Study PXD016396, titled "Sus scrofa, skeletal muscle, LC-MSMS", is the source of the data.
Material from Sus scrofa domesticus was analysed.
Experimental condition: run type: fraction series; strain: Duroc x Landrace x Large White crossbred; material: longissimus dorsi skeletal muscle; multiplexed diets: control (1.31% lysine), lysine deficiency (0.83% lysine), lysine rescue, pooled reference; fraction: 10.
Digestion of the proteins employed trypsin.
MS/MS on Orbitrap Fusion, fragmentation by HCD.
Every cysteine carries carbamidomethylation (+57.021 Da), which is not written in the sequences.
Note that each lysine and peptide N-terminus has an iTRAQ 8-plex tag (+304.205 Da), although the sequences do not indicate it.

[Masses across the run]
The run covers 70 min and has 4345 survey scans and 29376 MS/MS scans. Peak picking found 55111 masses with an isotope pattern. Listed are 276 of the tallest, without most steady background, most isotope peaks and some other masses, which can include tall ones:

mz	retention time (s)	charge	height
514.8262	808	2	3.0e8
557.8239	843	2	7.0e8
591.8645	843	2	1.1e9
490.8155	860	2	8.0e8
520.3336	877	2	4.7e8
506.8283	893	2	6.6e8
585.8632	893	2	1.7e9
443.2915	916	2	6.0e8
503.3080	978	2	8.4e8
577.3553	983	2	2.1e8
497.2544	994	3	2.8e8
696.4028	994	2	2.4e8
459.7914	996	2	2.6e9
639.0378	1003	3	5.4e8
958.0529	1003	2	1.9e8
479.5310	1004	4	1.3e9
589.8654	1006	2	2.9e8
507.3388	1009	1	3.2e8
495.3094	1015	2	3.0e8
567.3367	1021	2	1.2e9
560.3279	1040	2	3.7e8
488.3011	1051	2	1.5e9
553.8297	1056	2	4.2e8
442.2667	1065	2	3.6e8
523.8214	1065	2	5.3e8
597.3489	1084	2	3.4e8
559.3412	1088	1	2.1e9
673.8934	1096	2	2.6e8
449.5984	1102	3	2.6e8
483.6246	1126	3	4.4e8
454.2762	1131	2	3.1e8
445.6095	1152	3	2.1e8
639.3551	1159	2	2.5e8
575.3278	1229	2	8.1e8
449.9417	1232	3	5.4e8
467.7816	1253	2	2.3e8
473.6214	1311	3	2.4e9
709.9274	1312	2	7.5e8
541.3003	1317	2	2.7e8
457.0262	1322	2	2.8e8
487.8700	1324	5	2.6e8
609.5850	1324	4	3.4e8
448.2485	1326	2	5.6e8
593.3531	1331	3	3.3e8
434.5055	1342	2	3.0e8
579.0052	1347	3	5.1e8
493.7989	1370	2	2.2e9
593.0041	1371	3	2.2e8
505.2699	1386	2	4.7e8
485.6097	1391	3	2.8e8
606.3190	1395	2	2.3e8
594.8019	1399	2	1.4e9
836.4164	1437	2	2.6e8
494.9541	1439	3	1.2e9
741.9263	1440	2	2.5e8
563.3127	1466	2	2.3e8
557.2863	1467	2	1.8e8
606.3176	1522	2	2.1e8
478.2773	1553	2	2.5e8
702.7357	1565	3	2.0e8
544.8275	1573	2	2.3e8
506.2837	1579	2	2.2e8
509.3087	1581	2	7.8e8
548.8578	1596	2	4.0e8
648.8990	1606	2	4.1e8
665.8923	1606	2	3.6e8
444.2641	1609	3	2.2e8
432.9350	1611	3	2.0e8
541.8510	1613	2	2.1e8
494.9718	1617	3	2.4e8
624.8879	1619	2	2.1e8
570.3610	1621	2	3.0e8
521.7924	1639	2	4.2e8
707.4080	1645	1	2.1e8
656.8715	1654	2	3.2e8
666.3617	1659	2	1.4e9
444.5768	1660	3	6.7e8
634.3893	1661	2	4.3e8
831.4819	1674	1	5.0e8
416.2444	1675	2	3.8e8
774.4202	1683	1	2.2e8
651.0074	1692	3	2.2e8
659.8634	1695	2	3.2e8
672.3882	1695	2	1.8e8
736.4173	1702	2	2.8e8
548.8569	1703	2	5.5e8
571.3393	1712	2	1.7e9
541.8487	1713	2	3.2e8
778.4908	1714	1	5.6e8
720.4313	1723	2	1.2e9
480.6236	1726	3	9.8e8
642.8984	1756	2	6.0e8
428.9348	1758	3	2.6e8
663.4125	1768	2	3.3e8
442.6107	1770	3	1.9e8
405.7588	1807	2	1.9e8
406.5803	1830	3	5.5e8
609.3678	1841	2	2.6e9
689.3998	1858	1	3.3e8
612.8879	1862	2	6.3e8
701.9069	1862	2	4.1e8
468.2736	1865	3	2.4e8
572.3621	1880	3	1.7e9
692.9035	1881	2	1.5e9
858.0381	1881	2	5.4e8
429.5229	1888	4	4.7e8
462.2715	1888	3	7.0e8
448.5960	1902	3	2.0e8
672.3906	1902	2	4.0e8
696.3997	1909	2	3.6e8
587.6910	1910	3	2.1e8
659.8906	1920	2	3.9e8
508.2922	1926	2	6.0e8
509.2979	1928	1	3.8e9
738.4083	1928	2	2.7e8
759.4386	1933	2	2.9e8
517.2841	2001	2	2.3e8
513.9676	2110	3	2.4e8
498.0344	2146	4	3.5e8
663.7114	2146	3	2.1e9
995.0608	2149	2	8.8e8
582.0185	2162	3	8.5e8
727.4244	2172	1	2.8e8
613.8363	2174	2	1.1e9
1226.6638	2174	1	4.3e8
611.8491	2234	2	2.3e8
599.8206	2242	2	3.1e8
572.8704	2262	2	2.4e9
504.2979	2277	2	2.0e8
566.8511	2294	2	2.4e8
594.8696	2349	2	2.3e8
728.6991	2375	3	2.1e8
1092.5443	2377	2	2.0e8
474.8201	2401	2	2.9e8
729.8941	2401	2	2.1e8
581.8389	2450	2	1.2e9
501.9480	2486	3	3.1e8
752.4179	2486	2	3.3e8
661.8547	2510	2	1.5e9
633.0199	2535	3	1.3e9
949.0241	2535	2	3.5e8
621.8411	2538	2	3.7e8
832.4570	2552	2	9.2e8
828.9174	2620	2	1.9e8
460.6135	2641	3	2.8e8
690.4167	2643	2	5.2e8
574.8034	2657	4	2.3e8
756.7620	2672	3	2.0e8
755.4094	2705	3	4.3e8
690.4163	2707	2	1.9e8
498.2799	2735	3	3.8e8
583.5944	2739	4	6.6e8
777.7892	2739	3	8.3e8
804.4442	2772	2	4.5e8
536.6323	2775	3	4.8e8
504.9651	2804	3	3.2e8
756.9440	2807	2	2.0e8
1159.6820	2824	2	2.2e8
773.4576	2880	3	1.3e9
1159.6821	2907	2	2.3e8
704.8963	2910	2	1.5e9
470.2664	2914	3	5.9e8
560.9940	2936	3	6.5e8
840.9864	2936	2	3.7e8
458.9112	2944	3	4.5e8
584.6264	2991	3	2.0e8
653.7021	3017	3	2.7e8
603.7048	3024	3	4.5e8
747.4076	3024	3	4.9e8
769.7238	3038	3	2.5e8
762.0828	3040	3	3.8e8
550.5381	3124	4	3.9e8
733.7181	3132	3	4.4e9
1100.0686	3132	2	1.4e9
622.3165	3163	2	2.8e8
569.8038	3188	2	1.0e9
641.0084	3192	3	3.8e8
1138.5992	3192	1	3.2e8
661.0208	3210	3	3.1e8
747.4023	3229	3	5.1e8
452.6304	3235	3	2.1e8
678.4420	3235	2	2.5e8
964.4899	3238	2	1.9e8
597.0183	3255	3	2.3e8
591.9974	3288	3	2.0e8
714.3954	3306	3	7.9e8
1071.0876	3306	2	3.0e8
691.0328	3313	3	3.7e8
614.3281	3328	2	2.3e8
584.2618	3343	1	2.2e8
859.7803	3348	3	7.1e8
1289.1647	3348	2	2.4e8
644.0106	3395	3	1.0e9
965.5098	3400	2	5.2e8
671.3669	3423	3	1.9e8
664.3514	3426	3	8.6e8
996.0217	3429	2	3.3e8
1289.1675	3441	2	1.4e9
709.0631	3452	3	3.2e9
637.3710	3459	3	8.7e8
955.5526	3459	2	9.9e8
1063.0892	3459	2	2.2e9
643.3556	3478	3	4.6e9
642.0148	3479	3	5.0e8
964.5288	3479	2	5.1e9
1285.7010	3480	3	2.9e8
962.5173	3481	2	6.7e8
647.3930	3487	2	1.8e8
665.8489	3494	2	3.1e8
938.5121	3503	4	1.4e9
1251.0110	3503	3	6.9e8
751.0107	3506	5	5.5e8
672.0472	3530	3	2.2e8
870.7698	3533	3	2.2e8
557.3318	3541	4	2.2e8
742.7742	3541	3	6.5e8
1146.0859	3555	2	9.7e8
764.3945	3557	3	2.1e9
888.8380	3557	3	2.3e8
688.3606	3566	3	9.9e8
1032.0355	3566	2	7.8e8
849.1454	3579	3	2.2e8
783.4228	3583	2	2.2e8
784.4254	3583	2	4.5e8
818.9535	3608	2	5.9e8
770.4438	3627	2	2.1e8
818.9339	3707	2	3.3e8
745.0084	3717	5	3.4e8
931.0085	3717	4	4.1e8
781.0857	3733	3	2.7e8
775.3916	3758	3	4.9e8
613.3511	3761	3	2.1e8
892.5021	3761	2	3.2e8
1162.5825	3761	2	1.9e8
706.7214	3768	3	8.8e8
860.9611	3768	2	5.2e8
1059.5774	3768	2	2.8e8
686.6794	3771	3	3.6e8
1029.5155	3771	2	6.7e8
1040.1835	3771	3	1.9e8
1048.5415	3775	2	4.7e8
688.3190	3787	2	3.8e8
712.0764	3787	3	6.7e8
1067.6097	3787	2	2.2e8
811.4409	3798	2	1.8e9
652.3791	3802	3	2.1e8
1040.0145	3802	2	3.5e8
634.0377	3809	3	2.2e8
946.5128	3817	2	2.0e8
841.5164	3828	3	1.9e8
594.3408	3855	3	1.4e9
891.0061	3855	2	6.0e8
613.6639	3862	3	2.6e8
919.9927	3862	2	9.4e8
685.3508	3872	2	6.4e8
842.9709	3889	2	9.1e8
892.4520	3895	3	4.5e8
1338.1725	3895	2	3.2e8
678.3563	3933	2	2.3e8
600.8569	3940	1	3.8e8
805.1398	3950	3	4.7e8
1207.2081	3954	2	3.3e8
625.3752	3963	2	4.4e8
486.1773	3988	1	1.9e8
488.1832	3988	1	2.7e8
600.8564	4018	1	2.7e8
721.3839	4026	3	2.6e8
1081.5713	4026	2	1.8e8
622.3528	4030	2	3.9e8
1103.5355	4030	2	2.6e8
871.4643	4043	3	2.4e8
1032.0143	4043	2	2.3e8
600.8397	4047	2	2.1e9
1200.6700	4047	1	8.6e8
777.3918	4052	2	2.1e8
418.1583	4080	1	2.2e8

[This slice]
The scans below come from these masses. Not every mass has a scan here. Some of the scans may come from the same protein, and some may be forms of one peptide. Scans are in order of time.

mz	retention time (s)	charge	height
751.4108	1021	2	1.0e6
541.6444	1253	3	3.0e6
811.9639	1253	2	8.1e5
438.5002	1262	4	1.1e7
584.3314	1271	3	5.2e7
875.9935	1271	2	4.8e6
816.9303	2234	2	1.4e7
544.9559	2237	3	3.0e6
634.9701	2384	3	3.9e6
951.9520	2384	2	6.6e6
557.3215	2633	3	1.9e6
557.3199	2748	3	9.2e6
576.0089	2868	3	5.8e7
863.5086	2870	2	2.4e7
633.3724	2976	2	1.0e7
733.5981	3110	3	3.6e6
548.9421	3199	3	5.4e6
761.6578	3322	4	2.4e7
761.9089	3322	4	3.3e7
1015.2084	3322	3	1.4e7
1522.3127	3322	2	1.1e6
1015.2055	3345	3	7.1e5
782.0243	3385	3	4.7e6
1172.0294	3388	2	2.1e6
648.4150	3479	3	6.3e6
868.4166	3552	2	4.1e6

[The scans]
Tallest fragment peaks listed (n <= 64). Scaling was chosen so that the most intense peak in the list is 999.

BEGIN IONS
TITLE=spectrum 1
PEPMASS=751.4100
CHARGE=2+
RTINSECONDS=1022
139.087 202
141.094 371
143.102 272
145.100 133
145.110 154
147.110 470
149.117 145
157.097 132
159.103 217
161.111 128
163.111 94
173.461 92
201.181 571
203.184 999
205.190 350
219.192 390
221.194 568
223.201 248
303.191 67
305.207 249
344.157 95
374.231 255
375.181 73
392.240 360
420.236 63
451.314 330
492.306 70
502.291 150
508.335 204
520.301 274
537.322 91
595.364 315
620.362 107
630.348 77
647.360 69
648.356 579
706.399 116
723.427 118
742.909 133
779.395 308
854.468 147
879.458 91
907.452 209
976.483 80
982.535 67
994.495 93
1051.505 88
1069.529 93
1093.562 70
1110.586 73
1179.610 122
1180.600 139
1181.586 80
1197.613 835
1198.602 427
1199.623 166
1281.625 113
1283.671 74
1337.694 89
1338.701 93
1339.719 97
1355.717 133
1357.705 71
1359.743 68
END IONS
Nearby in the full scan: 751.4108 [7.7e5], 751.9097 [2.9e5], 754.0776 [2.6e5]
Candidate: SQQMQSGK [0.99]
Source protein: Nebulin isoform 3 (A0A481BBQ7)
Annotation: [(392.24, "b1"), (451.31, "y1"), (492.31, "a2"), (502.29, "b2-H2O"), (508.34, "y2"), (520.30, "b2"), (595.36, "y3"), (620.36, "a3"), (630.35, "b3-H2O"), (648.36, "b3"), (706.40, "y4-NH3"), (723.43, "y4"), (742.91, "p-NH3++"), (779.40, "b4"), (854.47, "y5"), (879.46, "a5"), (907.45, "b5"), (976.48, "b6-H2O"), (982.54, "y6"), (994.50, "b6"), (1051.51, "b7"), (1093.56, "y7-NH3"), (1110.59, "y7")]

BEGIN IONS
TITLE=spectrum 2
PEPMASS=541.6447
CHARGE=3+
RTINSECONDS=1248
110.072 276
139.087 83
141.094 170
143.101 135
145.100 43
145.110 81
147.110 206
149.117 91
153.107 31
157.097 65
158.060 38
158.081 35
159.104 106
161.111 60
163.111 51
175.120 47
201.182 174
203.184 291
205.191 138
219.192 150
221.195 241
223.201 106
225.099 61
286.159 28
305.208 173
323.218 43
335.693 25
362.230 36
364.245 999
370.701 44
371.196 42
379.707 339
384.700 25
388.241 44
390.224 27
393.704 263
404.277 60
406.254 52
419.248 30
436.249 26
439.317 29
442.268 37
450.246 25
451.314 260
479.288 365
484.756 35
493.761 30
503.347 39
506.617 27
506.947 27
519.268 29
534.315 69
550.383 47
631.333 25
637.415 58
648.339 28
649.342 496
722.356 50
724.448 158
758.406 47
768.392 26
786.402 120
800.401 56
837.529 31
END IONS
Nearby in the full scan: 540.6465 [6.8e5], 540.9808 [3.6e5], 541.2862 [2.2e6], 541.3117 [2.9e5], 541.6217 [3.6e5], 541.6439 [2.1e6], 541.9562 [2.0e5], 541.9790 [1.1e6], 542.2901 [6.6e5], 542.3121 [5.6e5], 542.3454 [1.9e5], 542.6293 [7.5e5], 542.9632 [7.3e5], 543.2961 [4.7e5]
Candidate: TQDHISSVK [0.99]
Source protein: Nebulin isoform 3 (A0A481BBQ7)
Annotation: [(110.07, "imm. H"), (384.70, "b4-H2O++"), (393.70, "b4++"), (406.25, "b1"), (450.25, "b5++"), (451.31, "y1"), (479.29, "y6-NH3++"), (484.76, "b6-H2O++"), (493.76, "b6++"), (534.32, "b2"), (550.38, "y2"), (631.33, "b3-H2O"), (637.42, "y3"), (649.34, "b3"), (724.45, "y4"), (758.41, "a4"), (768.39, "b4-H2O"), (786.40, "b4"), (837.53, "y5")]

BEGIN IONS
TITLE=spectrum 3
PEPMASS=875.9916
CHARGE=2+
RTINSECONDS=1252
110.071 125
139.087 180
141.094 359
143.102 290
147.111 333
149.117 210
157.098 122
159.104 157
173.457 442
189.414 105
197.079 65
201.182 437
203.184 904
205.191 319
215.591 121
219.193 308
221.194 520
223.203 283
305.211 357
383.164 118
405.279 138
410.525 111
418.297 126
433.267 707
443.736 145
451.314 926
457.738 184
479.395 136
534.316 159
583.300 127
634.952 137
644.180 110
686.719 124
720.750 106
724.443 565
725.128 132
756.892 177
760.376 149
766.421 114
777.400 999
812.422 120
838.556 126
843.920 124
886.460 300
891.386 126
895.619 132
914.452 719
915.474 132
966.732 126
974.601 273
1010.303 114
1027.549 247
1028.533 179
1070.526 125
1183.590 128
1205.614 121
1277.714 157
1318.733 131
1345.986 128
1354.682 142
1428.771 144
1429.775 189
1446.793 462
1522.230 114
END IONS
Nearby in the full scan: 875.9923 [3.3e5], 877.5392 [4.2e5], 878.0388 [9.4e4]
Against scan 2, this peptide measures about 128.06 Da heavier. Shared peaks include that scan's y1 and y4. Moved by the same mass, divided by the ion's charge: that scan's b1 to 534.32 (b2 here), b3 to 777.40 (b4 here), b4 to 914.45 (b5 here), b4++ to 457.74 (b5++ here).
Candidate: QTQDHISSVK [0.95]
Source protein: Nebulin isoform 3 (A0A481BBQ7)
Annotation: [(110.07, "imm. H"), (305.21, "whole tag"), (405.28, "a1"), (433.27, "b1"), (451.31, "y1"), (457.74, "b5++"), (534.32, "b2"), (724.44, "y4"), (760.38, "b4-NH3"), (777.40, "b4"), (886.46, "a5"), (914.45, "b5"), (974.60, "y6"), (1027.55, "b6"), (1183.59, "b8-H2O"), (1318.73, "y9")]

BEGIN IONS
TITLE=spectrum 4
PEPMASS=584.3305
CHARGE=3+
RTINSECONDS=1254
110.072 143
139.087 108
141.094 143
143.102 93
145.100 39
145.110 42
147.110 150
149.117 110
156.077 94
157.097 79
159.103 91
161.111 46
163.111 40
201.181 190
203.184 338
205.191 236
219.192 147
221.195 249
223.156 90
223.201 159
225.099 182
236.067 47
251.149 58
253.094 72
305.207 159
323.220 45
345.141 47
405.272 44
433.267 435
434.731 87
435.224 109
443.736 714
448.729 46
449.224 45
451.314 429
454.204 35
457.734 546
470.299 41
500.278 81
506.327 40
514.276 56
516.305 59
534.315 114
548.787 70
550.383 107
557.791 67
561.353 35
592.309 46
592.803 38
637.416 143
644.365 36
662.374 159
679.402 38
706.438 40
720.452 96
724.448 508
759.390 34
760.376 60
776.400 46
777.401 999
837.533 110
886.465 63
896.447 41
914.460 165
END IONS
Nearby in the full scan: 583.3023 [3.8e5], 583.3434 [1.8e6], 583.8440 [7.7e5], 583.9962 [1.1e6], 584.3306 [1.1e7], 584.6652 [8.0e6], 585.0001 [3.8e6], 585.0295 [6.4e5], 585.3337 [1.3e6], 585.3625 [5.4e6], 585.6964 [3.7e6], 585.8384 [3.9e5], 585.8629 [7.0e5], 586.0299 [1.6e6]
Same neutral mass as scan 3, in a different charge state and at about the same time. Recurring here: that scan's b1, b2, b4, b5, b5++, y1 and y4.
Candidate: QTQDHISSVK [0.99]
Source protein: Nebulin isoform 3 (A0A481BBQ7)
Annotation: [(110.07, "imm. H"), (223.16, "internal HI-CO"), (225.10, "internal DH-CO"), (251.15, "internal HI"), (253.09, "internal DH"), (345.14, "internal TQD"), (405.27, "a1"), (433.27, "b1"), (448.73, "b5-H2O++"), (449.22, "b5-NH3++"), (451.31, "y1"), (457.73, "b5++"), (506.33, "a2"), (514.28, "b6++"), (516.31, "b2-H2O"), (534.32, "b2"), (548.79, "b7-H2O++"), (550.38, "y2"), (557.79, "b7++"), (637.42, "y3"), (644.37, "b3-H2O"), (662.37, "b3"), (706.44, "y4-H2O"), (724.45, "y4"), (759.39, "b4-H2O"), (760.38, "b4-NH3"), (777.40, "b4"), (837.53, "y5"), (886.47, "a5"), (896.45, "b5-H2O"), (914.46, "b5")]

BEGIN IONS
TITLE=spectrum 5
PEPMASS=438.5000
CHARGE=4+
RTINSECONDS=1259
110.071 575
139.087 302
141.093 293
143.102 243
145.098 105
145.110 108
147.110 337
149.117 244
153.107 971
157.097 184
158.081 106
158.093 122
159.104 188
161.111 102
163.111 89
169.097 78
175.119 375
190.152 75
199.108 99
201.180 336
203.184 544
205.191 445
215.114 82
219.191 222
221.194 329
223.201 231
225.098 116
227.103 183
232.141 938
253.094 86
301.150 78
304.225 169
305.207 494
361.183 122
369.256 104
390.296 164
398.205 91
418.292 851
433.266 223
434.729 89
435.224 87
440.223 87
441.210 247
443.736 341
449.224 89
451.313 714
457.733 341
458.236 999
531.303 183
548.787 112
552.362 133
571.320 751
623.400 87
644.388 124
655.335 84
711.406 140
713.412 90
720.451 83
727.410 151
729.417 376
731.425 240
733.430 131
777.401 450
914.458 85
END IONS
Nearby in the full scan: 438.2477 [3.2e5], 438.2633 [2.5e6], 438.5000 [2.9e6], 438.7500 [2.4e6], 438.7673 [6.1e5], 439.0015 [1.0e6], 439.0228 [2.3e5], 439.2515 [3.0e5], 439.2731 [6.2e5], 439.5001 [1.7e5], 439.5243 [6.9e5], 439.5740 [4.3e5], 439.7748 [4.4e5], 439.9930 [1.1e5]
Same neutral mass as scan 4, at another charge and at about the same time. The peaks in common include that scan's b1, b4, b5, b5++ and y1.
Candidate: QTQDHISSVK [0.90]
Source protein: Nebulin isoform 3 (A0A481BBQ7)
Annotation: [(110.07, "imm. H"), (433.27, "b1"), (449.22, "b5-NH3++"), (451.31, "y1"), (457.73, "b5++"), (548.79, "b7-H2O++"), (777.40, "b4"), (914.46, "b5")]

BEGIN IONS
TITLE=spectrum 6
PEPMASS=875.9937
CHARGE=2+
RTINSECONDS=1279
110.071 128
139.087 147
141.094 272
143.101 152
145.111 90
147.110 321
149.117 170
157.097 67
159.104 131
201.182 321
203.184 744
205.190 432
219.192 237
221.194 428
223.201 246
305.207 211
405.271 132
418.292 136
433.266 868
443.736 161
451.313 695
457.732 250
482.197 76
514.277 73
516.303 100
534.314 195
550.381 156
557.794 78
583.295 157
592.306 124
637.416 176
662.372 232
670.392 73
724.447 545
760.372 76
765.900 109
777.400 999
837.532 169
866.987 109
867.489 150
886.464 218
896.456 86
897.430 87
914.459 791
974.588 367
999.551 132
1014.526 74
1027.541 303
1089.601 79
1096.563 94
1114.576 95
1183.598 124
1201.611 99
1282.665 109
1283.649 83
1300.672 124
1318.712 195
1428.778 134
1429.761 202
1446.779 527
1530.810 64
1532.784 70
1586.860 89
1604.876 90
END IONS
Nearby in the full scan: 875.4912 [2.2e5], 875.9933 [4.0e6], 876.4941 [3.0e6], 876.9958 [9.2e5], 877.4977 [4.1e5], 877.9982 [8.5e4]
The same neutral mass as scan 5, in a different charge state and at about the same time. Recurring here: scan 5's b1, b4, b5, b5++ and y1.
Candidate: QTQDHISSVK [0.99]
Source protein: Nebulin isoform 3 (A0A481BBQ7)
Annotation: [(110.07, "imm. H"), (405.27, "a1"), (433.27, "b1"), (451.31, "y1"), (457.73, "b5++"), (482.20, "internal TQDH"), (514.28, "b6++"), (516.30, "b2-H2O"), (534.31, "b2"), (550.38, "y2"), (557.79, "b7++"), (592.31, "b8-H2O++"), (637.42, "y3"), (662.37, "b3"), (724.45, "y4"), (760.37, "b4-NH3"), (777.40, "b4"), (837.53, "y5"), (866.99, "p-H2O++"), (867.49, "p-NH3++"), (886.46, "a5"), (896.46, "b5-H2O"), (897.43, "b5-NH3"), (914.46, "b5"), (974.59, "y6"), (999.55, "a6"), (1027.54, "b6"), (1089.60, "y7"), (1096.56, "b7-H2O"), (1114.58, "b7"), (1183.60, "b8-H2O"), (1201.61, "b8"), (1282.67, "b9-H2O"), (1283.65, "b9-NH3"), (1300.67, "b9"), (1318.71, "y9")]

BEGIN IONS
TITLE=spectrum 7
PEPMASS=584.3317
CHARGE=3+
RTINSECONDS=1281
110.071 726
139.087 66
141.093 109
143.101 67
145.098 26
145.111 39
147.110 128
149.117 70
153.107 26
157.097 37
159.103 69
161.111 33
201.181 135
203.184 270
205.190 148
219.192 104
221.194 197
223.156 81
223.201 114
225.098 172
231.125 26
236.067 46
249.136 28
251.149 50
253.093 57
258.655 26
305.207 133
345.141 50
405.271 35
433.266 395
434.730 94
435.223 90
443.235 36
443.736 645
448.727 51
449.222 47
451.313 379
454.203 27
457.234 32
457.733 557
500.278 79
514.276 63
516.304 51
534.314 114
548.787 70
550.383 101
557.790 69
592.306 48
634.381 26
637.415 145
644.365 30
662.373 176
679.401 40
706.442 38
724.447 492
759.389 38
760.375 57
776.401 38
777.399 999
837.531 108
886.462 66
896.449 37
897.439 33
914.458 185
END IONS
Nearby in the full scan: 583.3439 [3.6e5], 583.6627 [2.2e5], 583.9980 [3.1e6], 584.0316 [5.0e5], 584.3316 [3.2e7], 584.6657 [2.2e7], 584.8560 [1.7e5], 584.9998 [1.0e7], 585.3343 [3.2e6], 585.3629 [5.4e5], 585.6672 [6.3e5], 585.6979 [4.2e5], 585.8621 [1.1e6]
The same neutral mass as scan 6, at another charge and at about the same time. The peaks in common include scan 6's b5++, b6++, b7++, y1, y2, y3, y4 and y5.
Candidate: QTQDHISSVK [0.99]
Source protein: Nebulin isoform 3 (A0A481BBQ7)
Annotation: [(110.07, "imm. H"), (223.16, "internal HI-CO"), (225.10, "internal DH-CO"), (251.15, "internal HI"), (253.09, "internal DH"), (345.14, "internal TQD"), (405.27, "a1"), (433.27, "b1"), (448.73, "b5-H2O++"), (449.22, "b5-NH3++"), (451.31, "y1"), (457.73, "b5++"), (514.28, "b6++"), (516.30, "b2-H2O"), (534.31, "b2"), (548.79, "b7-H2O++"), (550.38, "y2"), (557.79, "b7++"), (592.31, "b8-H2O++"), (634.38, "a3"), (637.42, "y3"), (644.37, "b3-H2O"), (662.37, "b3"), (706.44, "y4-H2O"), (724.45, "y4"), (759.39, "b4-H2O"), (760.38, "b4-NH3"), (777.40, "b4"), (837.53, "y5"), (886.46, "a5"), (896.45, "b5-H2O"), (897.44, "b5-NH3"), (914.46, "b5")]

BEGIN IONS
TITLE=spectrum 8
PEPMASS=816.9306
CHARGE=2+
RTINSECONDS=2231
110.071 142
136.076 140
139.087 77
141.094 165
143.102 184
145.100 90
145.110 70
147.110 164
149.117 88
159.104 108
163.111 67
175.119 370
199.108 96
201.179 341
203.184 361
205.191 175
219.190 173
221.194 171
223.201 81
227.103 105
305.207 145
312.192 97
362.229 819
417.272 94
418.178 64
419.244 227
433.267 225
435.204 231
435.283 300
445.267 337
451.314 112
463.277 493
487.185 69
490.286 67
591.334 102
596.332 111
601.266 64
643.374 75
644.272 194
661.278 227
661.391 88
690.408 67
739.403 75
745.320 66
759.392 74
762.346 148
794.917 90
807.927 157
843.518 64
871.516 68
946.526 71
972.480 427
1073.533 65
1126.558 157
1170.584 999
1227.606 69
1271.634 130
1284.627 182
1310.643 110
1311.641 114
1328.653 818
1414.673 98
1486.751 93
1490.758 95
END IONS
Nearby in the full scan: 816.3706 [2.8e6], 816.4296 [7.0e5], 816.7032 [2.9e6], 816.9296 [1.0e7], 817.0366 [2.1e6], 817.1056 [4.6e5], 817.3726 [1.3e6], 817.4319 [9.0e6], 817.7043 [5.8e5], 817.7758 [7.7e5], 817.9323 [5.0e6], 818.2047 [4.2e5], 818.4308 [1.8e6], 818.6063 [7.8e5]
Candidate: GTPTPITPEMER [0.99]
Source protein: Nebulin isoform 3 (A0A481BBQ7)
Annotation: [(175.12, "y1"), (199.11, "internal TP"), (227.10, "internal PE"), (312.19, "internal TPI"), (362.23, "b1"), (418.18, "y3-NH3"), (435.20, "y3"), (435.28, "a2"), (445.27, "b2-H2O"), (463.28, "b2"), (487.19, "internal PEME"), (643.37, "b4-H2O"), (644.27, "y5-NH3"), (661.39, "b4"), (745.32, "y6-NH3"), (762.35, "y6"), (807.93, "p-H2O++"), (871.52, "b6"), (972.48, "y8"), (1073.53, "y9"), (1170.58, "y10"), (1271.63, "y11")]

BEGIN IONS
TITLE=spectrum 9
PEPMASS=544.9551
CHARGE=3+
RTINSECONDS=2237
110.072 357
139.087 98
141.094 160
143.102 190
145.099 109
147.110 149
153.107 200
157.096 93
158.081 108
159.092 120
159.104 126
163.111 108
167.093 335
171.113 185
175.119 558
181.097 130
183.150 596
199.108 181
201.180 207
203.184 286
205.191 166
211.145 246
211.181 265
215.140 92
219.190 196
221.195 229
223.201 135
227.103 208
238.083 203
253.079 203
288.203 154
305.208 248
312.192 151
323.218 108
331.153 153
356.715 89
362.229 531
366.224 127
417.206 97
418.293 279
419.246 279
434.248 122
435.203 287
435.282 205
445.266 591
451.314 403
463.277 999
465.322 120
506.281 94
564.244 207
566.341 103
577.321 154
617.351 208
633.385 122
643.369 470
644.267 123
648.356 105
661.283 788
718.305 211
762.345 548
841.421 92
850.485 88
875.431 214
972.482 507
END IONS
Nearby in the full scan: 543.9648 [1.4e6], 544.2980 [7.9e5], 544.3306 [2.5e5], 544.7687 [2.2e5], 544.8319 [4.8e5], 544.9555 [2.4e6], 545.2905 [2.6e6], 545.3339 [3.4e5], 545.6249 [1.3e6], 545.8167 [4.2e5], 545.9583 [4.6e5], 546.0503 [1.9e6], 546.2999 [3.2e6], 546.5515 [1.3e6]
Same neutral mass as scan 8, at another charge and at about the same time. Recurring here: scan 8's b1, b2, y1, y3, y6 and y8.
Candidate: GTPTPITPEMER [0.99]
Source protein: Nebulin isoform 3 (A0A481BBQ7)
Annotation: [(175.12, "y1"), (312.19, "internal TPI"), (331.15, "y5++"), (362.23, "b1"), (435.20, "y3"), (435.28, "a2"), (445.27, "b2-H2O"), (463.28, "b2"), (564.24, "y4"), (643.37, "b4-H2O"), (644.27, "y5-NH3"), (762.35, "y6"), (875.43, "y7"), (972.48, "y8")]

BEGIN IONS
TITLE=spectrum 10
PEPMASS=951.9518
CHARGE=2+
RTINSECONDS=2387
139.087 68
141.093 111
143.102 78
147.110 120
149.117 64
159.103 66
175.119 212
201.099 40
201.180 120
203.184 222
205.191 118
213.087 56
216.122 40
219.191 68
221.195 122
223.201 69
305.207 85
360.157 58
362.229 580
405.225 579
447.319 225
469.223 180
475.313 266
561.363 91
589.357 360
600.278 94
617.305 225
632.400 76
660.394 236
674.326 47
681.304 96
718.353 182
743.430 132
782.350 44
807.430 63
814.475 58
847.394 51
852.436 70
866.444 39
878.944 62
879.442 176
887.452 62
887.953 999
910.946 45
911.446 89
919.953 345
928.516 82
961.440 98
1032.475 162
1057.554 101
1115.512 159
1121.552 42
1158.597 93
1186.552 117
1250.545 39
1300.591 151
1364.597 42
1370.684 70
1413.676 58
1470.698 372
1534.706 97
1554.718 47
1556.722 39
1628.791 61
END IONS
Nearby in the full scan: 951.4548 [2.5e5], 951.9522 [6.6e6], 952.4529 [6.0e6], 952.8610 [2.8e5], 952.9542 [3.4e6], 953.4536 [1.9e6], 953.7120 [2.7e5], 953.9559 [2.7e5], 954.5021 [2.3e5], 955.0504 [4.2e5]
Candidate: GLNAM(+15.99)ANETPDFM(+15.99)R [0.99]
Source protein: Nebulin isoform 3 (A0A481BBQ7)
Annotation: [(175.12, "y1"), (360.16, "internal PDF"), (362.23, "b1"), (405.23, "y3-CH4SO"), (447.32, "a2"), (469.22, "y3"), (475.31, "b2"), (561.36, "a3"), (589.36, "b3"), (617.31, "y5-CH4SO"), (632.40, "a4"), (660.39, "b4"), (681.30, "y5"), (718.35, "y6-CH4SO"), (743.43, "b5-CH4SO"), (782.35, "y6"), (807.43, "b5"), (814.48, "b6-CH4SO"), (847.39, "y7-CH4SO"), (919.95, "p-CH4SO++"), (928.52, "b7-CH4SO"), (961.44, "y8-CH4SO"), (1032.48, "y9-CH4SO"), (1057.55, "b8-CH4SO"), (1121.55, "b8"), (1158.60, "b9-CH4SO"), (1250.55, "y11-CH4SO"), (1370.68, "b11-CH4SO")]

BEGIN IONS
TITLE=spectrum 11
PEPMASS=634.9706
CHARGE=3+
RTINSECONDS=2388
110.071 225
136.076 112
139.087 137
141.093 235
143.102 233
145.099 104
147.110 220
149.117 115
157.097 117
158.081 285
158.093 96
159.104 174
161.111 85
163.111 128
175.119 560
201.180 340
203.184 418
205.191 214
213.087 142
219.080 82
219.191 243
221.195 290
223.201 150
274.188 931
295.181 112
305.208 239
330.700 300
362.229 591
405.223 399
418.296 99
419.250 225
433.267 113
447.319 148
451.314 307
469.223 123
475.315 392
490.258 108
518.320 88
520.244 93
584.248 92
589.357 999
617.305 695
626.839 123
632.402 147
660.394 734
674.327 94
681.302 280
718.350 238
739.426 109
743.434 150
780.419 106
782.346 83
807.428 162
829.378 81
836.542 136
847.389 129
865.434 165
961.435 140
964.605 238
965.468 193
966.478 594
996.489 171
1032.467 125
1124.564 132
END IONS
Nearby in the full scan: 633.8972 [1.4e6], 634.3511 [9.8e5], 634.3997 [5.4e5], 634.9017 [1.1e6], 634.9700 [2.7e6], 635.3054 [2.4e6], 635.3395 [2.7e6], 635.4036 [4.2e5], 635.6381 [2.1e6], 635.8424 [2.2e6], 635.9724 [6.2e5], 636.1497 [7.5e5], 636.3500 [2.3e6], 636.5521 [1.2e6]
Same neutral mass as scan 10, at another charge and at about the same time. Recurring here: scan 10's b2, b3, b4, b5, y1, y3, y5 and y6.
Candidate: GLNAM(+15.99)ANETPDFM(+15.99)R [0.99]
Source protein: Nebulin isoform 3 (A0A481BBQ7)
Annotation: [(158.09, "y1-NH3"), (175.12, "y1"), (362.23, "b1"), (405.22, "y3-CH4SO"), (447.32, "a2"), (469.22, "y3"), (475.32, "b2"), (584.25, "y4"), (589.36, "b3"), (617.31, "y5-CH4SO"), (632.40, "a4"), (660.39, "b4"), (681.30, "y5"), (718.35, "y6-CH4SO"), (743.43, "b5-CH4SO"), (782.35, "y6"), (807.43, "b5"), (847.39, "y7-CH4SO"), (961.44, "y8-CH4SO"), (1032.47, "y9-CH4SO")]

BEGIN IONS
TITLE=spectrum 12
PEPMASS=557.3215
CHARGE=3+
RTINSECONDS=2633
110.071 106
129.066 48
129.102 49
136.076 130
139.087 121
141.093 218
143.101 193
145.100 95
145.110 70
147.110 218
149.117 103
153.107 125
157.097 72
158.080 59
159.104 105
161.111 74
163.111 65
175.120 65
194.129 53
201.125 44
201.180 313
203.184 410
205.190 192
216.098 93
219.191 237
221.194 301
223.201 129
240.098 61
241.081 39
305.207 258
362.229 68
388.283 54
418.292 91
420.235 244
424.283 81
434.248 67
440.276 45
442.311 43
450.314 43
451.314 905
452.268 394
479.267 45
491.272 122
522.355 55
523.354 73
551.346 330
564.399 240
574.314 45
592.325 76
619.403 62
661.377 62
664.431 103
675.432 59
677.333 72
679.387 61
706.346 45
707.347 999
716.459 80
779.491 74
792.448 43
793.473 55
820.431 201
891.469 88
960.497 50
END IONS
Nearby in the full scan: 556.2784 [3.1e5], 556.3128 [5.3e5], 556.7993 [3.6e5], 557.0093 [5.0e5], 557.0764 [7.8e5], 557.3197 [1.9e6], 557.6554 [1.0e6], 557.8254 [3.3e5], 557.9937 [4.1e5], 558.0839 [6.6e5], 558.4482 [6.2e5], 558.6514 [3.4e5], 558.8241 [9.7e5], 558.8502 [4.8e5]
Candidate: N(+0.98)ATDIASQIK [0.99]
Source protein: Nebulin isoform 3 (A0A481BBQ7)
Annotation: [(420.24, "b1"), (451.31, "y1"), (491.27, "b2"), (564.40, "y2"), (574.31, "b3-H2O"), (592.33, "b3"), (675.43, "y3-NH3"), (707.35, "b4"), (779.49, "y4"), (820.43, "b5"), (891.47, "b6"), (960.50, "b7-H2O")]

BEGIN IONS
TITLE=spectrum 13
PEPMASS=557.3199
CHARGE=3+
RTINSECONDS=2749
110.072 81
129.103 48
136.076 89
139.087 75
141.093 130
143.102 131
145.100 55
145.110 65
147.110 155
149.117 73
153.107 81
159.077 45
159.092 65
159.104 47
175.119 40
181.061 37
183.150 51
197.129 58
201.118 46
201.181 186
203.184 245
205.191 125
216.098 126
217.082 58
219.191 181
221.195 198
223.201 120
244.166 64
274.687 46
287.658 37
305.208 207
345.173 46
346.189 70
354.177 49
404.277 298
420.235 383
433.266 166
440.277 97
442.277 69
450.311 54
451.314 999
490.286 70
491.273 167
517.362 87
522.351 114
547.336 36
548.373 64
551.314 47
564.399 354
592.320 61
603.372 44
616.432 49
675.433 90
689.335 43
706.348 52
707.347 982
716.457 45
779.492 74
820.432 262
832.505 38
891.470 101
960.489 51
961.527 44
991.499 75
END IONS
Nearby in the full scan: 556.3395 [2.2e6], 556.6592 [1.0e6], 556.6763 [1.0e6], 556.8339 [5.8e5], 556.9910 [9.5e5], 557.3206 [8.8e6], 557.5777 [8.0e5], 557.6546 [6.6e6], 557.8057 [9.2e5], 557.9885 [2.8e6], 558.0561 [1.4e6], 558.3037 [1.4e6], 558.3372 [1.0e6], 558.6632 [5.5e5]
Same precursor as scan 12, but 2 min later. Recurring here: that scan's b2, b3, b4, b5, b6, y1, y2 and y4.
Candidate: N(+0.98)ATDIASQIK [0.99]
Source protein: Nebulin isoform 3 (A0A481BBQ7)
Annotation: [(159.08, "internal AS"), (216.10, "internal SQ"), (217.08, "internal TD"), (420.24, "b1"), (451.31, "y1"), (491.27, "b2"), (551.31, "p-H2O+++"), (564.40, "y2"), (592.32, "b3"), (675.43, "y3-NH3"), (689.34, "b4-H2O"), (707.35, "b4"), (779.49, "y4"), (820.43, "b5"), (832.51, "y5-H2O"), (891.47, "b6"), (960.49, "b7-H2O")]

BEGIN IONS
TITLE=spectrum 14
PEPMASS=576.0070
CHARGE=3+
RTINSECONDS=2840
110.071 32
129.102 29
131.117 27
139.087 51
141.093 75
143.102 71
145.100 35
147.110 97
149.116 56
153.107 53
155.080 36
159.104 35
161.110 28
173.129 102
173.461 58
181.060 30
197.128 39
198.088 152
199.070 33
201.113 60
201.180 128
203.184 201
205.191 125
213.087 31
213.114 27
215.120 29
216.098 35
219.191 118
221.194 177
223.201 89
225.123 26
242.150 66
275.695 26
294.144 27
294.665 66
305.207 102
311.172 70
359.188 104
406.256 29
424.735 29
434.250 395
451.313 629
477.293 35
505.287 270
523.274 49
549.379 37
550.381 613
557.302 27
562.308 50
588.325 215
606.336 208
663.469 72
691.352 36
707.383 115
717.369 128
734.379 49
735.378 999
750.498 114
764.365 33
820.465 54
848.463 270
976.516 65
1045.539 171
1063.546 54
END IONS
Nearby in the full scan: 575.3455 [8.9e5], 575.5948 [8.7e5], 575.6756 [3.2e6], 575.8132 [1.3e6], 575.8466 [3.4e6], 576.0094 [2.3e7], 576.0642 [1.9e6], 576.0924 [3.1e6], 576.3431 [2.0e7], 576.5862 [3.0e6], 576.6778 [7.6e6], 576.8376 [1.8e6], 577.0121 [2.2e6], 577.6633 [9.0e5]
Candidate: EATELQSIVK [0.99]
Source protein: Nebulin isoform 3 (A0A481BBQ7)
Annotation: [(216.10, "internal QS"), (242.15, "internal LQ"), (275.70, "y2++"), (406.26, "a1"), (434.25, "b1"), (451.31, "y1"), (477.29, "a2"), (505.29, "b2"), (550.38, "y2"), (588.33, "b3-H2O"), (606.34, "b3"), (663.47, "y3"), (707.38, "a4"), (717.37, "b4-H2O"), (735.38, "b4"), (750.50, "y4"), (820.47, "a5"), (848.46, "b5"), (976.52, "b6"), (1045.54, "b7-H2O"), (1063.55, "b7")]

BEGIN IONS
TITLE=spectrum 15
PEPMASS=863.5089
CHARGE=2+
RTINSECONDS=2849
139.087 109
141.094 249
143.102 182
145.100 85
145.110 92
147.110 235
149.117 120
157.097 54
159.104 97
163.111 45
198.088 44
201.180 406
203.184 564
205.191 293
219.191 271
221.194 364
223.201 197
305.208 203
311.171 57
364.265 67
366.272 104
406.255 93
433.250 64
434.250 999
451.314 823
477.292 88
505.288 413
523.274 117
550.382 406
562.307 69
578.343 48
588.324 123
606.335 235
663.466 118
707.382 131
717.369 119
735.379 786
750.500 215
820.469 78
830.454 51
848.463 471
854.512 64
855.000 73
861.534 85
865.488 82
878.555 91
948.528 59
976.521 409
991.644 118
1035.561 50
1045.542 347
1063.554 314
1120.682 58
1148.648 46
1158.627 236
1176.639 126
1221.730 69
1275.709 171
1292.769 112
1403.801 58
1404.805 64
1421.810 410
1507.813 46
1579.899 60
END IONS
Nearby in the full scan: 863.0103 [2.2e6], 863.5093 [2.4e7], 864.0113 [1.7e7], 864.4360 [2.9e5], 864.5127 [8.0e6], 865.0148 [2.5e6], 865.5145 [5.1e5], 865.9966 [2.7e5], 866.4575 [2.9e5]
The same neutral mass as scan 14, at another charge and at about the same time. The peaks in common include that scan's b4, b5, b6, b7, y1, y2, y3 and y4.
Candidate: EATELQSIVK [0.99]
Source protein: Nebulin isoform 3 (A0A481BBQ7)
Annotation: [(406.26, "a1"), (434.25, "b1"), (451.31, "y1"), (477.29, "a2"), (505.29, "b2"), (550.38, "y2"), (578.34, "a3"), (588.32, "b3-H2O"), (606.34, "b3"), (663.47, "y3"), (707.38, "a4"), (717.37, "b4-H2O"), (735.38, "b4"), (750.50, "y4"), (820.47, "a5"), (830.45, "b5-H2O"), (848.46, "b5"), (854.51, "p-H2O++"), (855.00, "p-NH3++"), (861.53, "y5-NH3"), (878.56, "y5"), (948.53, "a6"), (976.52, "b6"), (991.64, "y6"), (1035.56, "a7"), (1045.54, "b7-H2O"), (1063.55, "b7"), (1120.68, "y7"), (1148.65, "a8"), (1158.63, "b8-H2O"), (1176.64, "b8"), (1221.73, "y8"), (1275.71, "b9"), (1292.77, "y9")]

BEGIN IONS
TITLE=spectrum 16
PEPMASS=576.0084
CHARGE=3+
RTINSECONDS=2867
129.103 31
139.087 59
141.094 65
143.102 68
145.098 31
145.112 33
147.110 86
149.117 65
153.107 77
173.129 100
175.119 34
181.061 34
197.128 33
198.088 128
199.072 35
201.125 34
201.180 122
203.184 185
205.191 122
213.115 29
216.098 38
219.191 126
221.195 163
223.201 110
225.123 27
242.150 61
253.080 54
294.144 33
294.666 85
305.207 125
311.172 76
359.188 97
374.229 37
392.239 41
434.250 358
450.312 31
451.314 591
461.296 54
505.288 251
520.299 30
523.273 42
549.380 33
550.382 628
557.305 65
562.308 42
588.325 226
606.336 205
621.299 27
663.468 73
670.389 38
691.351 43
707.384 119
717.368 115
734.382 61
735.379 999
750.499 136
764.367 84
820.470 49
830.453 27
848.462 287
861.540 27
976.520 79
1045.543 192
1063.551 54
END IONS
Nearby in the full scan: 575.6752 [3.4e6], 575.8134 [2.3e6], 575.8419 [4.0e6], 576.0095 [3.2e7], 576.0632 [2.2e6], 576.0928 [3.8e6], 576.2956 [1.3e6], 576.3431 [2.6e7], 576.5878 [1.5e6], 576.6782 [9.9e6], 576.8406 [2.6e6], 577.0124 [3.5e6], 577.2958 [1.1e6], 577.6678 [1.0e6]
The same neutral mass as scan 15, at another charge and at about the same time. Shared peaks include scan 15's b4, b5, b6, b7, y1, y2, y3 and y4.
Candidate: EATELQSIVK [0.99]
Source protein: Nebulin isoform 3 (A0A481BBQ7)
Annotation: [(198.09, "internal QS-H2O"), (216.10, "internal QS"), (242.15, "internal LQ"), (374.23, "y7+++"), (434.25, "b1"), (451.31, "y1"), (505.29, "b2"), (550.38, "y2"), (588.33, "b3-H2O"), (606.34, "b3"), (663.47, "y3"), (707.38, "a4"), (717.37, "b4-H2O"), (735.38, "b4"), (750.50, "y4"), (820.47, "a5"), (830.45, "b5-H2O"), (848.46, "b5"), (861.54, "y5-NH3"), (976.52, "b6"), (1045.54, "b7-H2O"), (1063.55, "b7")]

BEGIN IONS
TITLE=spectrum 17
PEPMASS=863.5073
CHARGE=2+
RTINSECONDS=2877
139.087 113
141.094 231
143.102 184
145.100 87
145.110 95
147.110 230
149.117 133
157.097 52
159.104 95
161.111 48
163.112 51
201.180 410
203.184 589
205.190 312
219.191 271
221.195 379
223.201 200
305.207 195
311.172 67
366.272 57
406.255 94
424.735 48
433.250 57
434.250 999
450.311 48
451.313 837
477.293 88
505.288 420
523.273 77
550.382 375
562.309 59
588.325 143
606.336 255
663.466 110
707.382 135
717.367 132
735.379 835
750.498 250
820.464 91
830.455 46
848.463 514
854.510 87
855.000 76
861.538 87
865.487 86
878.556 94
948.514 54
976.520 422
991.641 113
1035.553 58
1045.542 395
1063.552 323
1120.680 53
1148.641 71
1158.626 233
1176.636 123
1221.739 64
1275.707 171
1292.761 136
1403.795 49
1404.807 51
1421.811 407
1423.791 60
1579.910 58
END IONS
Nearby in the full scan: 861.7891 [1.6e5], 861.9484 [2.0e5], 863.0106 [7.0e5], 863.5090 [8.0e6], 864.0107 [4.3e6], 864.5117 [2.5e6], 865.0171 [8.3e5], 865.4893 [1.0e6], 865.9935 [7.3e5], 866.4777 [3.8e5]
The same neutral mass as scan 14, at another charge. Shared peaks include that scan's b4, b5, b6, b7, y1, y2, y3 and y4.
Candidate: EATELQSIVK [0.99]
Source protein: Nebulin isoform 3 (A0A481BBQ7)
Annotation: [(406.26, "a1"), (434.25, "b1"), (451.31, "y1"), (477.29, "a2"), (505.29, "b2"), (550.38, "y2"), (588.33, "b3-H2O"), (606.34, "b3"), (663.47, "y3"), (707.38, "a4"), (717.37, "b4-H2O"), (735.38, "b4"), (750.50, "y4"), (820.46, "a5"), (830.46, "b5-H2O"), (848.46, "b5"), (854.51, "p-H2O++"), (855.00, "p-NH3++"), (861.54, "y5-NH3"), (878.56, "y5"), (976.52, "b6"), (991.64, "y6"), (1035.55, "a7"), (1045.54, "b7-H2O"), (1063.55, "b7"), (1120.68, "y7"), (1148.64, "a8"), (1158.63, "b8-H2O"), (1176.64, "b8"), (1221.74, "y8"), (1275.71, "b9"), (1292.76, "y9")]

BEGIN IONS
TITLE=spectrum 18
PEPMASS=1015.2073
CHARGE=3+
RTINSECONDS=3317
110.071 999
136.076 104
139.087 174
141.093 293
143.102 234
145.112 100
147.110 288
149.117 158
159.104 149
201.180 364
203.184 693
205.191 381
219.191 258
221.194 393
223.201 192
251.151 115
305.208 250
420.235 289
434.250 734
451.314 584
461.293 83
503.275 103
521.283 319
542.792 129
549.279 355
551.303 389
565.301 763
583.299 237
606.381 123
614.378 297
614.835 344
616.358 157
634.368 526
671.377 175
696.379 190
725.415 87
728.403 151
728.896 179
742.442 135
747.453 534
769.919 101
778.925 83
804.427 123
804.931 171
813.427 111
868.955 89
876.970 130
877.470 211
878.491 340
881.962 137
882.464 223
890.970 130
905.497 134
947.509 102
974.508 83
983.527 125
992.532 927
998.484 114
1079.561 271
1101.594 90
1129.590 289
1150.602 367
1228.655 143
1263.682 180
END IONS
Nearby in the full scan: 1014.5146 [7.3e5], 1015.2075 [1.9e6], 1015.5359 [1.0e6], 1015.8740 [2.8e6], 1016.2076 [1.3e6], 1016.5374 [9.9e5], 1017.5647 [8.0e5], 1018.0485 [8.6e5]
Candidate: ESLIMNHVLNTSHLASSYQYK [0.99]
Source protein: Nebulin isoform 3 (A0A481BBQ7)
Annotation: [(110.07, "imm. H"), (136.08, "imm. Y"), (251.15, "internal HL"), (434.25, "b1"), (451.31, "y1"), (503.28, "b2-H2O"), (521.28, "b2"), (565.30, "b7++"), (606.38, "a3"), (614.38, "y2"), (614.84, "b8++"), (616.36, "b3-H2O"), (634.37, "b3"), (671.38, "b9++"), (725.42, "y3-NH3"), (728.40, "b10++"), (742.44, "y3"), (747.45, "b4"), (769.92, "b11-H2O++"), (778.93, "b11++"), (813.43, "b12-H2O++"), (878.49, "b5"), (881.96, "b13-H2O++"), (882.46, "b13-NH3++"), (890.97, "b13++"), (905.50, "y4"), (947.51, "b14++"), (974.51, "y5-H2O"), (992.53, "b6"), (1079.56, "y6"), (1101.59, "a7"), (1129.59, "b7"), (1150.60, "y7"), (1228.66, "b8"), (1263.68, "y8")]

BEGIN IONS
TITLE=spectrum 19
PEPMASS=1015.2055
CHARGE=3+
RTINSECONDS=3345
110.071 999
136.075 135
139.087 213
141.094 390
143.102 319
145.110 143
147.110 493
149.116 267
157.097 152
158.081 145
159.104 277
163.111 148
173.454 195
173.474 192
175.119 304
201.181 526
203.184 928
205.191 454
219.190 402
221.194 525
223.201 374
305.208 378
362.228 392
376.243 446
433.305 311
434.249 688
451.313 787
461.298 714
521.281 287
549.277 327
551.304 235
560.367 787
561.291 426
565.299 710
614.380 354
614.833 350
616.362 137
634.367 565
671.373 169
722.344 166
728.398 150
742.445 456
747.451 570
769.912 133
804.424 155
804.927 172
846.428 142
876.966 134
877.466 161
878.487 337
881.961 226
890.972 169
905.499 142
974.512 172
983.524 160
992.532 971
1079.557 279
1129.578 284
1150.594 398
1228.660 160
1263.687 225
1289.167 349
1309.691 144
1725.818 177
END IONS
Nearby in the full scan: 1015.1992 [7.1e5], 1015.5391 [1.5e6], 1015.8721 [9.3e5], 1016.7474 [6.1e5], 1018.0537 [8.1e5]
Same precursor as scan 18 and at about the same time. Shared peaks include that scan's b13++, y1, y2, y3, y4, y6, y7 and y8.
Candidate: ESLIMNHVLNTSHLASSYQYK [0.99]
Source protein: Nebulin isoform 3 (A0A481BBQ7)
Annotation: [(110.07, "imm. H"), (136.08, "imm. Y"), (433.31, "y1-H2O"), (434.25, "b1"), (451.31, "y1"), (521.28, "b2"), (565.30, "b7++"), (614.38, "y2"), (614.83, "b8++"), (616.36, "b3-H2O"), (634.37, "b3"), (671.37, "b9++"), (728.40, "b10++"), (742.45, "y3"), (747.45, "b4"), (769.91, "b11-H2O++"), (878.49, "b5"), (881.96, "b13-H2O++"), (890.97, "b13++"), (905.50, "y4"), (974.51, "b6-H2O"), (992.53, "b6"), (1079.56, "y6"), (1129.58, "b7"), (1150.59, "y7"), (1228.66, "b8"), (1263.69, "y8")]

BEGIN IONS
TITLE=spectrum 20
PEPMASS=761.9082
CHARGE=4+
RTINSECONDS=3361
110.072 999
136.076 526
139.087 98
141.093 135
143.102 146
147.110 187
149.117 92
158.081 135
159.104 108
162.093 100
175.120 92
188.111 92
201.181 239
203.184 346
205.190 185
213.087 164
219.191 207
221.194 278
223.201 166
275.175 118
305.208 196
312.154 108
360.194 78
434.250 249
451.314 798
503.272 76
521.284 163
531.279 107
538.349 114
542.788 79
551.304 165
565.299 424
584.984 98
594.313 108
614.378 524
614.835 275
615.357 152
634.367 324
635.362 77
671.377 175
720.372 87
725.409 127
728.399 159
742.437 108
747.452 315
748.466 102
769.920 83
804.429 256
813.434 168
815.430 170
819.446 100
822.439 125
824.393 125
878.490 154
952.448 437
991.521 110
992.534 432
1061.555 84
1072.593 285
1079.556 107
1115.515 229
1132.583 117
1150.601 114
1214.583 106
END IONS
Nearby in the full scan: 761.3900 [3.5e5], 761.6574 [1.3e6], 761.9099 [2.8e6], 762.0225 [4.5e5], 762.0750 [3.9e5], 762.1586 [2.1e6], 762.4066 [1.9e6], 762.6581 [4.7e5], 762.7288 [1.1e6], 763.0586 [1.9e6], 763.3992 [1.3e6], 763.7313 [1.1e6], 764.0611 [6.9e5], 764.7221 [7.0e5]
Candidate: ESLIMNHVLNTSHLASSYQYK isolated at M+1 [0.99]
Source protein: Nebulin isoform 3 (A0A481BBQ7)
Annotation: [(110.07, "imm. H"), (136.08, "imm. Y"), (434.25, "b1"), (451.31, "y1"), (503.27, "b2-H2O"), (521.28, "b2"), (531.28, "y6-H2O++"), (565.30, "b7++"), (594.31, "b13+++"), (614.38, "y2"), (614.84, "b8++"), (634.37, "b3"), (671.38, "b9++"), (725.41, "y3-NH3"), (728.40, "b10++"), (742.44, "y3"), (747.45, "b4"), (769.92, "b11-H2O++"), (813.43, "b12-H2O++"), (822.44, "b12++"), (878.49, "b5"), (992.53, "b6"), (1061.56, "y6-H2O"), (1079.56, "y6"), (1132.58, "y7-H2O"), (1150.60, "y7")]

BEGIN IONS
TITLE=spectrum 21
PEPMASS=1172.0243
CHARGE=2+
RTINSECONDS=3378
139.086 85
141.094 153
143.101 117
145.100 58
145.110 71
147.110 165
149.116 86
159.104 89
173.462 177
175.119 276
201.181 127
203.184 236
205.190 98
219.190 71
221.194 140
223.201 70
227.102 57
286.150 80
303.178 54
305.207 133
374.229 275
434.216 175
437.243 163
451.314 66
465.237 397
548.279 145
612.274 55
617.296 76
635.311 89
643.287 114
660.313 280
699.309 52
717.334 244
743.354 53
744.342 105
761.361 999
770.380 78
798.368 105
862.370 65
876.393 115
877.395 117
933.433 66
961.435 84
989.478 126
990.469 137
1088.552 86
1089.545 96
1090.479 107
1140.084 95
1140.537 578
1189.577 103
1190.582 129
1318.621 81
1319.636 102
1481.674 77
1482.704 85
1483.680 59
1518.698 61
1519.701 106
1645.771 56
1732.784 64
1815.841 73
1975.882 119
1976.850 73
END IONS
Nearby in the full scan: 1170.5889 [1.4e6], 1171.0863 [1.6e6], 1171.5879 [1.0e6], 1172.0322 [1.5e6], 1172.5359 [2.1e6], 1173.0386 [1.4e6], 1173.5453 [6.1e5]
Candidate: CM(+15.99)SYYETVLDTPEMQR [0.99]
Source protein: Nebulin isoform 3 (A0A481BBQ7)
Annotation: [(175.12, "y1"), (286.15, "y2-NH3"), (303.18, "y2"), (434.22, "y3"), (437.24, "a1"), (465.24, "b1"), (548.28, "b2-CH4SO"), (612.27, "b2"), (635.31, "b3-CH4SO"), (643.29, "y5-NH3"), (660.31, "y5"), (699.31, "b3"), (743.35, "y6-H2O"), (744.34, "y6-NH3"), (761.36, "y6"), (862.37, "b4"), (876.39, "y7"), (877.40, "y7 isotope"), (961.44, "b5-CH4SO"), (989.48, "y8"), (1088.55, "y9"), (1090.48, "b6-CH4SO"), (1189.58, "y10"), (1190.58, "y10 isotope"), (1318.62, "y11"), (1319.64, "y11 isotope"), (1481.67, "y12"), (1518.70, "b10-CH4SO"), (1519.70, "b10-CH4SO isotope")]

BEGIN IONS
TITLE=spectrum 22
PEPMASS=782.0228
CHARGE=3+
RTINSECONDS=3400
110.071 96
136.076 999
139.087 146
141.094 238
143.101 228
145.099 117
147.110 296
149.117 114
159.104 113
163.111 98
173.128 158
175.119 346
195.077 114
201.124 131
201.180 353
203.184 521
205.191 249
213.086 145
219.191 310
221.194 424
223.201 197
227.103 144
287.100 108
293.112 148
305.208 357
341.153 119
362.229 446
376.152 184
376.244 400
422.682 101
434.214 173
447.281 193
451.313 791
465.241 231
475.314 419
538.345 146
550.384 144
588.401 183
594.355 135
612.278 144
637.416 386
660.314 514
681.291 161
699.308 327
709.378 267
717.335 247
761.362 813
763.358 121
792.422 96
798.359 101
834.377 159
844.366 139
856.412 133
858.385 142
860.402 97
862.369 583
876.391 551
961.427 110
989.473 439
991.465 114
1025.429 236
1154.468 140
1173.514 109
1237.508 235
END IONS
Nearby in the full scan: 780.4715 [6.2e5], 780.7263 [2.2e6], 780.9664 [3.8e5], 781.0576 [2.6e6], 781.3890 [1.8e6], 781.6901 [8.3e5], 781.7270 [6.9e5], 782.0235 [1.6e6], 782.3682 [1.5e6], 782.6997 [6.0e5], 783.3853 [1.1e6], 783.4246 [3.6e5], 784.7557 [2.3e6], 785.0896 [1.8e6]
Candidate: CM(+15.99)SYYETVLDTPEMQR isolated at M+1 [0.99]
Source protein: Nebulin isoform 3 (A0A481BBQ7)
Annotation: [(136.08, "imm. Y"), (175.12, "y1"), (434.21, "y3"), (465.24, "b1"), (612.28, "b2"), (660.31, "y5"), (681.29, "b3-H2O"), (699.31, "b3"), (761.36, "y6"), (834.38, "a4"), (844.37, "b4-H2O"), (858.39, "y7-H2O"), (862.37, "b4"), (876.39, "y7"), (989.47, "y8"), (1025.43, "b5"), (1154.47, "b6"), (1237.51, "b7-H2O")]

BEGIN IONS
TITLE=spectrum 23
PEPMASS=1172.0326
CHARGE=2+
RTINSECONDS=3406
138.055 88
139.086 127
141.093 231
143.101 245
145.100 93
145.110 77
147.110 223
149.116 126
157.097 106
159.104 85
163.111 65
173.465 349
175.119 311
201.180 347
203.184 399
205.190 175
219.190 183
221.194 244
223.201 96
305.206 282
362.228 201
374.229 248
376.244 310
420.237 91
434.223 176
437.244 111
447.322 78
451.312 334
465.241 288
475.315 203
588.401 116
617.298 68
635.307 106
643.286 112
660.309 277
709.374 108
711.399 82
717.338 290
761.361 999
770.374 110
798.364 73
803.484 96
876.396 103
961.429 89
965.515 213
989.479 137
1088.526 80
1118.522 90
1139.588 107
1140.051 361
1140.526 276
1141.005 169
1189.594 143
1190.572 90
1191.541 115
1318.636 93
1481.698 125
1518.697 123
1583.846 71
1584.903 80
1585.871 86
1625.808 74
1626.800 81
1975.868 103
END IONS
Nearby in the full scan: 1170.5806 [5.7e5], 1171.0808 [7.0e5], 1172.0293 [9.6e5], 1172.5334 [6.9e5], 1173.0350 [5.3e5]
Same precursor as scan 21 and at about the same time. Shared peaks include that scan's y3, y5, y6, y7, y8, y10, y11 and y12.
Candidate: CM(+15.99)SYYETVLDTPEMQR [0.99]
Source protein: Nebulin isoform 3 (A0A481BBQ7)
Annotation: [(175.12, "y1"), (434.22, "y3"), (437.24, "a1"), (465.24, "b1"), (643.29, "y5-NH3"), (660.31, "y5"), (761.36, "y6"), (876.40, "y7"), (989.48, "y8"), (1088.53, "y9"), (1189.59, "y10"), (1318.64, "y11"), (1481.70, "y12")]

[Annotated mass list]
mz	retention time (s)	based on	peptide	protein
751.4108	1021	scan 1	SQQMQSGK	Nebulin isoform 3 (A0A481BBQ7)
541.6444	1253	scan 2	TQDHISSVK	Nebulin isoform 3 (A0A481BBQ7)
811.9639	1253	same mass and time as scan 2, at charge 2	TQDHISSVK	Nebulin isoform 3 (A0A481BBQ7)
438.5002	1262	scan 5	QTQDHISSVK	Nebulin isoform 3 (A0A481BBQ7)
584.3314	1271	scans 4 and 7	QTQDHISSVK	Nebulin isoform 3 (A0A481BBQ7)
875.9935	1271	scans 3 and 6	QTQDHISSVK	Nebulin isoform 3 (A0A481BBQ7)
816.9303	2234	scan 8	GTPTPITPEMER	Nebulin isoform 3 (A0A481BBQ7)
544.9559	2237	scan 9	GTPTPITPEMER	Nebulin isoform 3 (A0A481BBQ7)
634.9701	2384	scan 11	GLNAM(+15.99)ANETPDFM(+15.99)R	Nebulin isoform 3 (A0A481BBQ7)
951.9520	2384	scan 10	GLNAM(+15.99)ANETPDFM(+15.99)R	Nebulin isoform 3 (A0A481BBQ7)
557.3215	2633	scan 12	N(+0.98)ATDIASQIK	Nebulin isoform 3 (A0A481BBQ7)
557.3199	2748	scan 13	N(+0.98)ATDIASQIK	Nebulin isoform 3 (A0A481BBQ7)
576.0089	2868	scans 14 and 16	EATELQSIVK	Nebulin isoform 3 (A0A481BBQ7)
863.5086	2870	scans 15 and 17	EATELQSIVK	Nebulin isoform 3 (A0A481BBQ7)
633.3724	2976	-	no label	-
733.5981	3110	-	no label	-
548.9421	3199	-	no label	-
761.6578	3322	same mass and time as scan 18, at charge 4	ESLIMNHVLNTSHLASSYQYK	Nebulin isoform 3 (A0A481BBQ7)
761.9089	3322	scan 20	ESLIMNHVLNTSHLASSYQYK isolated at M+1	Nebulin isoform 3 (A0A481BBQ7)
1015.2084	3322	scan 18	ESLIMNHVLNTSHLASSYQYK	Nebulin isoform 3 (A0A481BBQ7)
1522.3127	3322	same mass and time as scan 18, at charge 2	ESLIMNHVLNTSHLASSYQYK	Nebulin isoform 3 (A0A481BBQ7)
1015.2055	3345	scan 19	ESLIMNHVLNTSHLASSYQYK	Nebulin isoform 3 (A0A481BBQ7)
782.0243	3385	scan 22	CM(+15.99)SYYETVLDTPEMQR isolated at M+1	Nebulin isoform 3 (A0A481BBQ7)
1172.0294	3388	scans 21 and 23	CM(+15.99)SYYETVLDTPEMQR	Nebulin isoform 3 (A0A481BBQ7)
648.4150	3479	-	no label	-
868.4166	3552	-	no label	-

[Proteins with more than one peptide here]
- Scans 1, 2, 3, 4, 5, 6, 7, 8, 9, 10, 11, 12, 13, 14, 15, 16, 17, 18, 19, 20, 21, 22 and 23: 9 peptides of Nebulin isoform 3 (A0A481BBQ7). These scans cover residues 5821-5841, 5865-5874, 5901-5908, 5996-6009, 6012-6021, 6064-6079, 6148-6157 and 6227-6238 of its 6704 residues.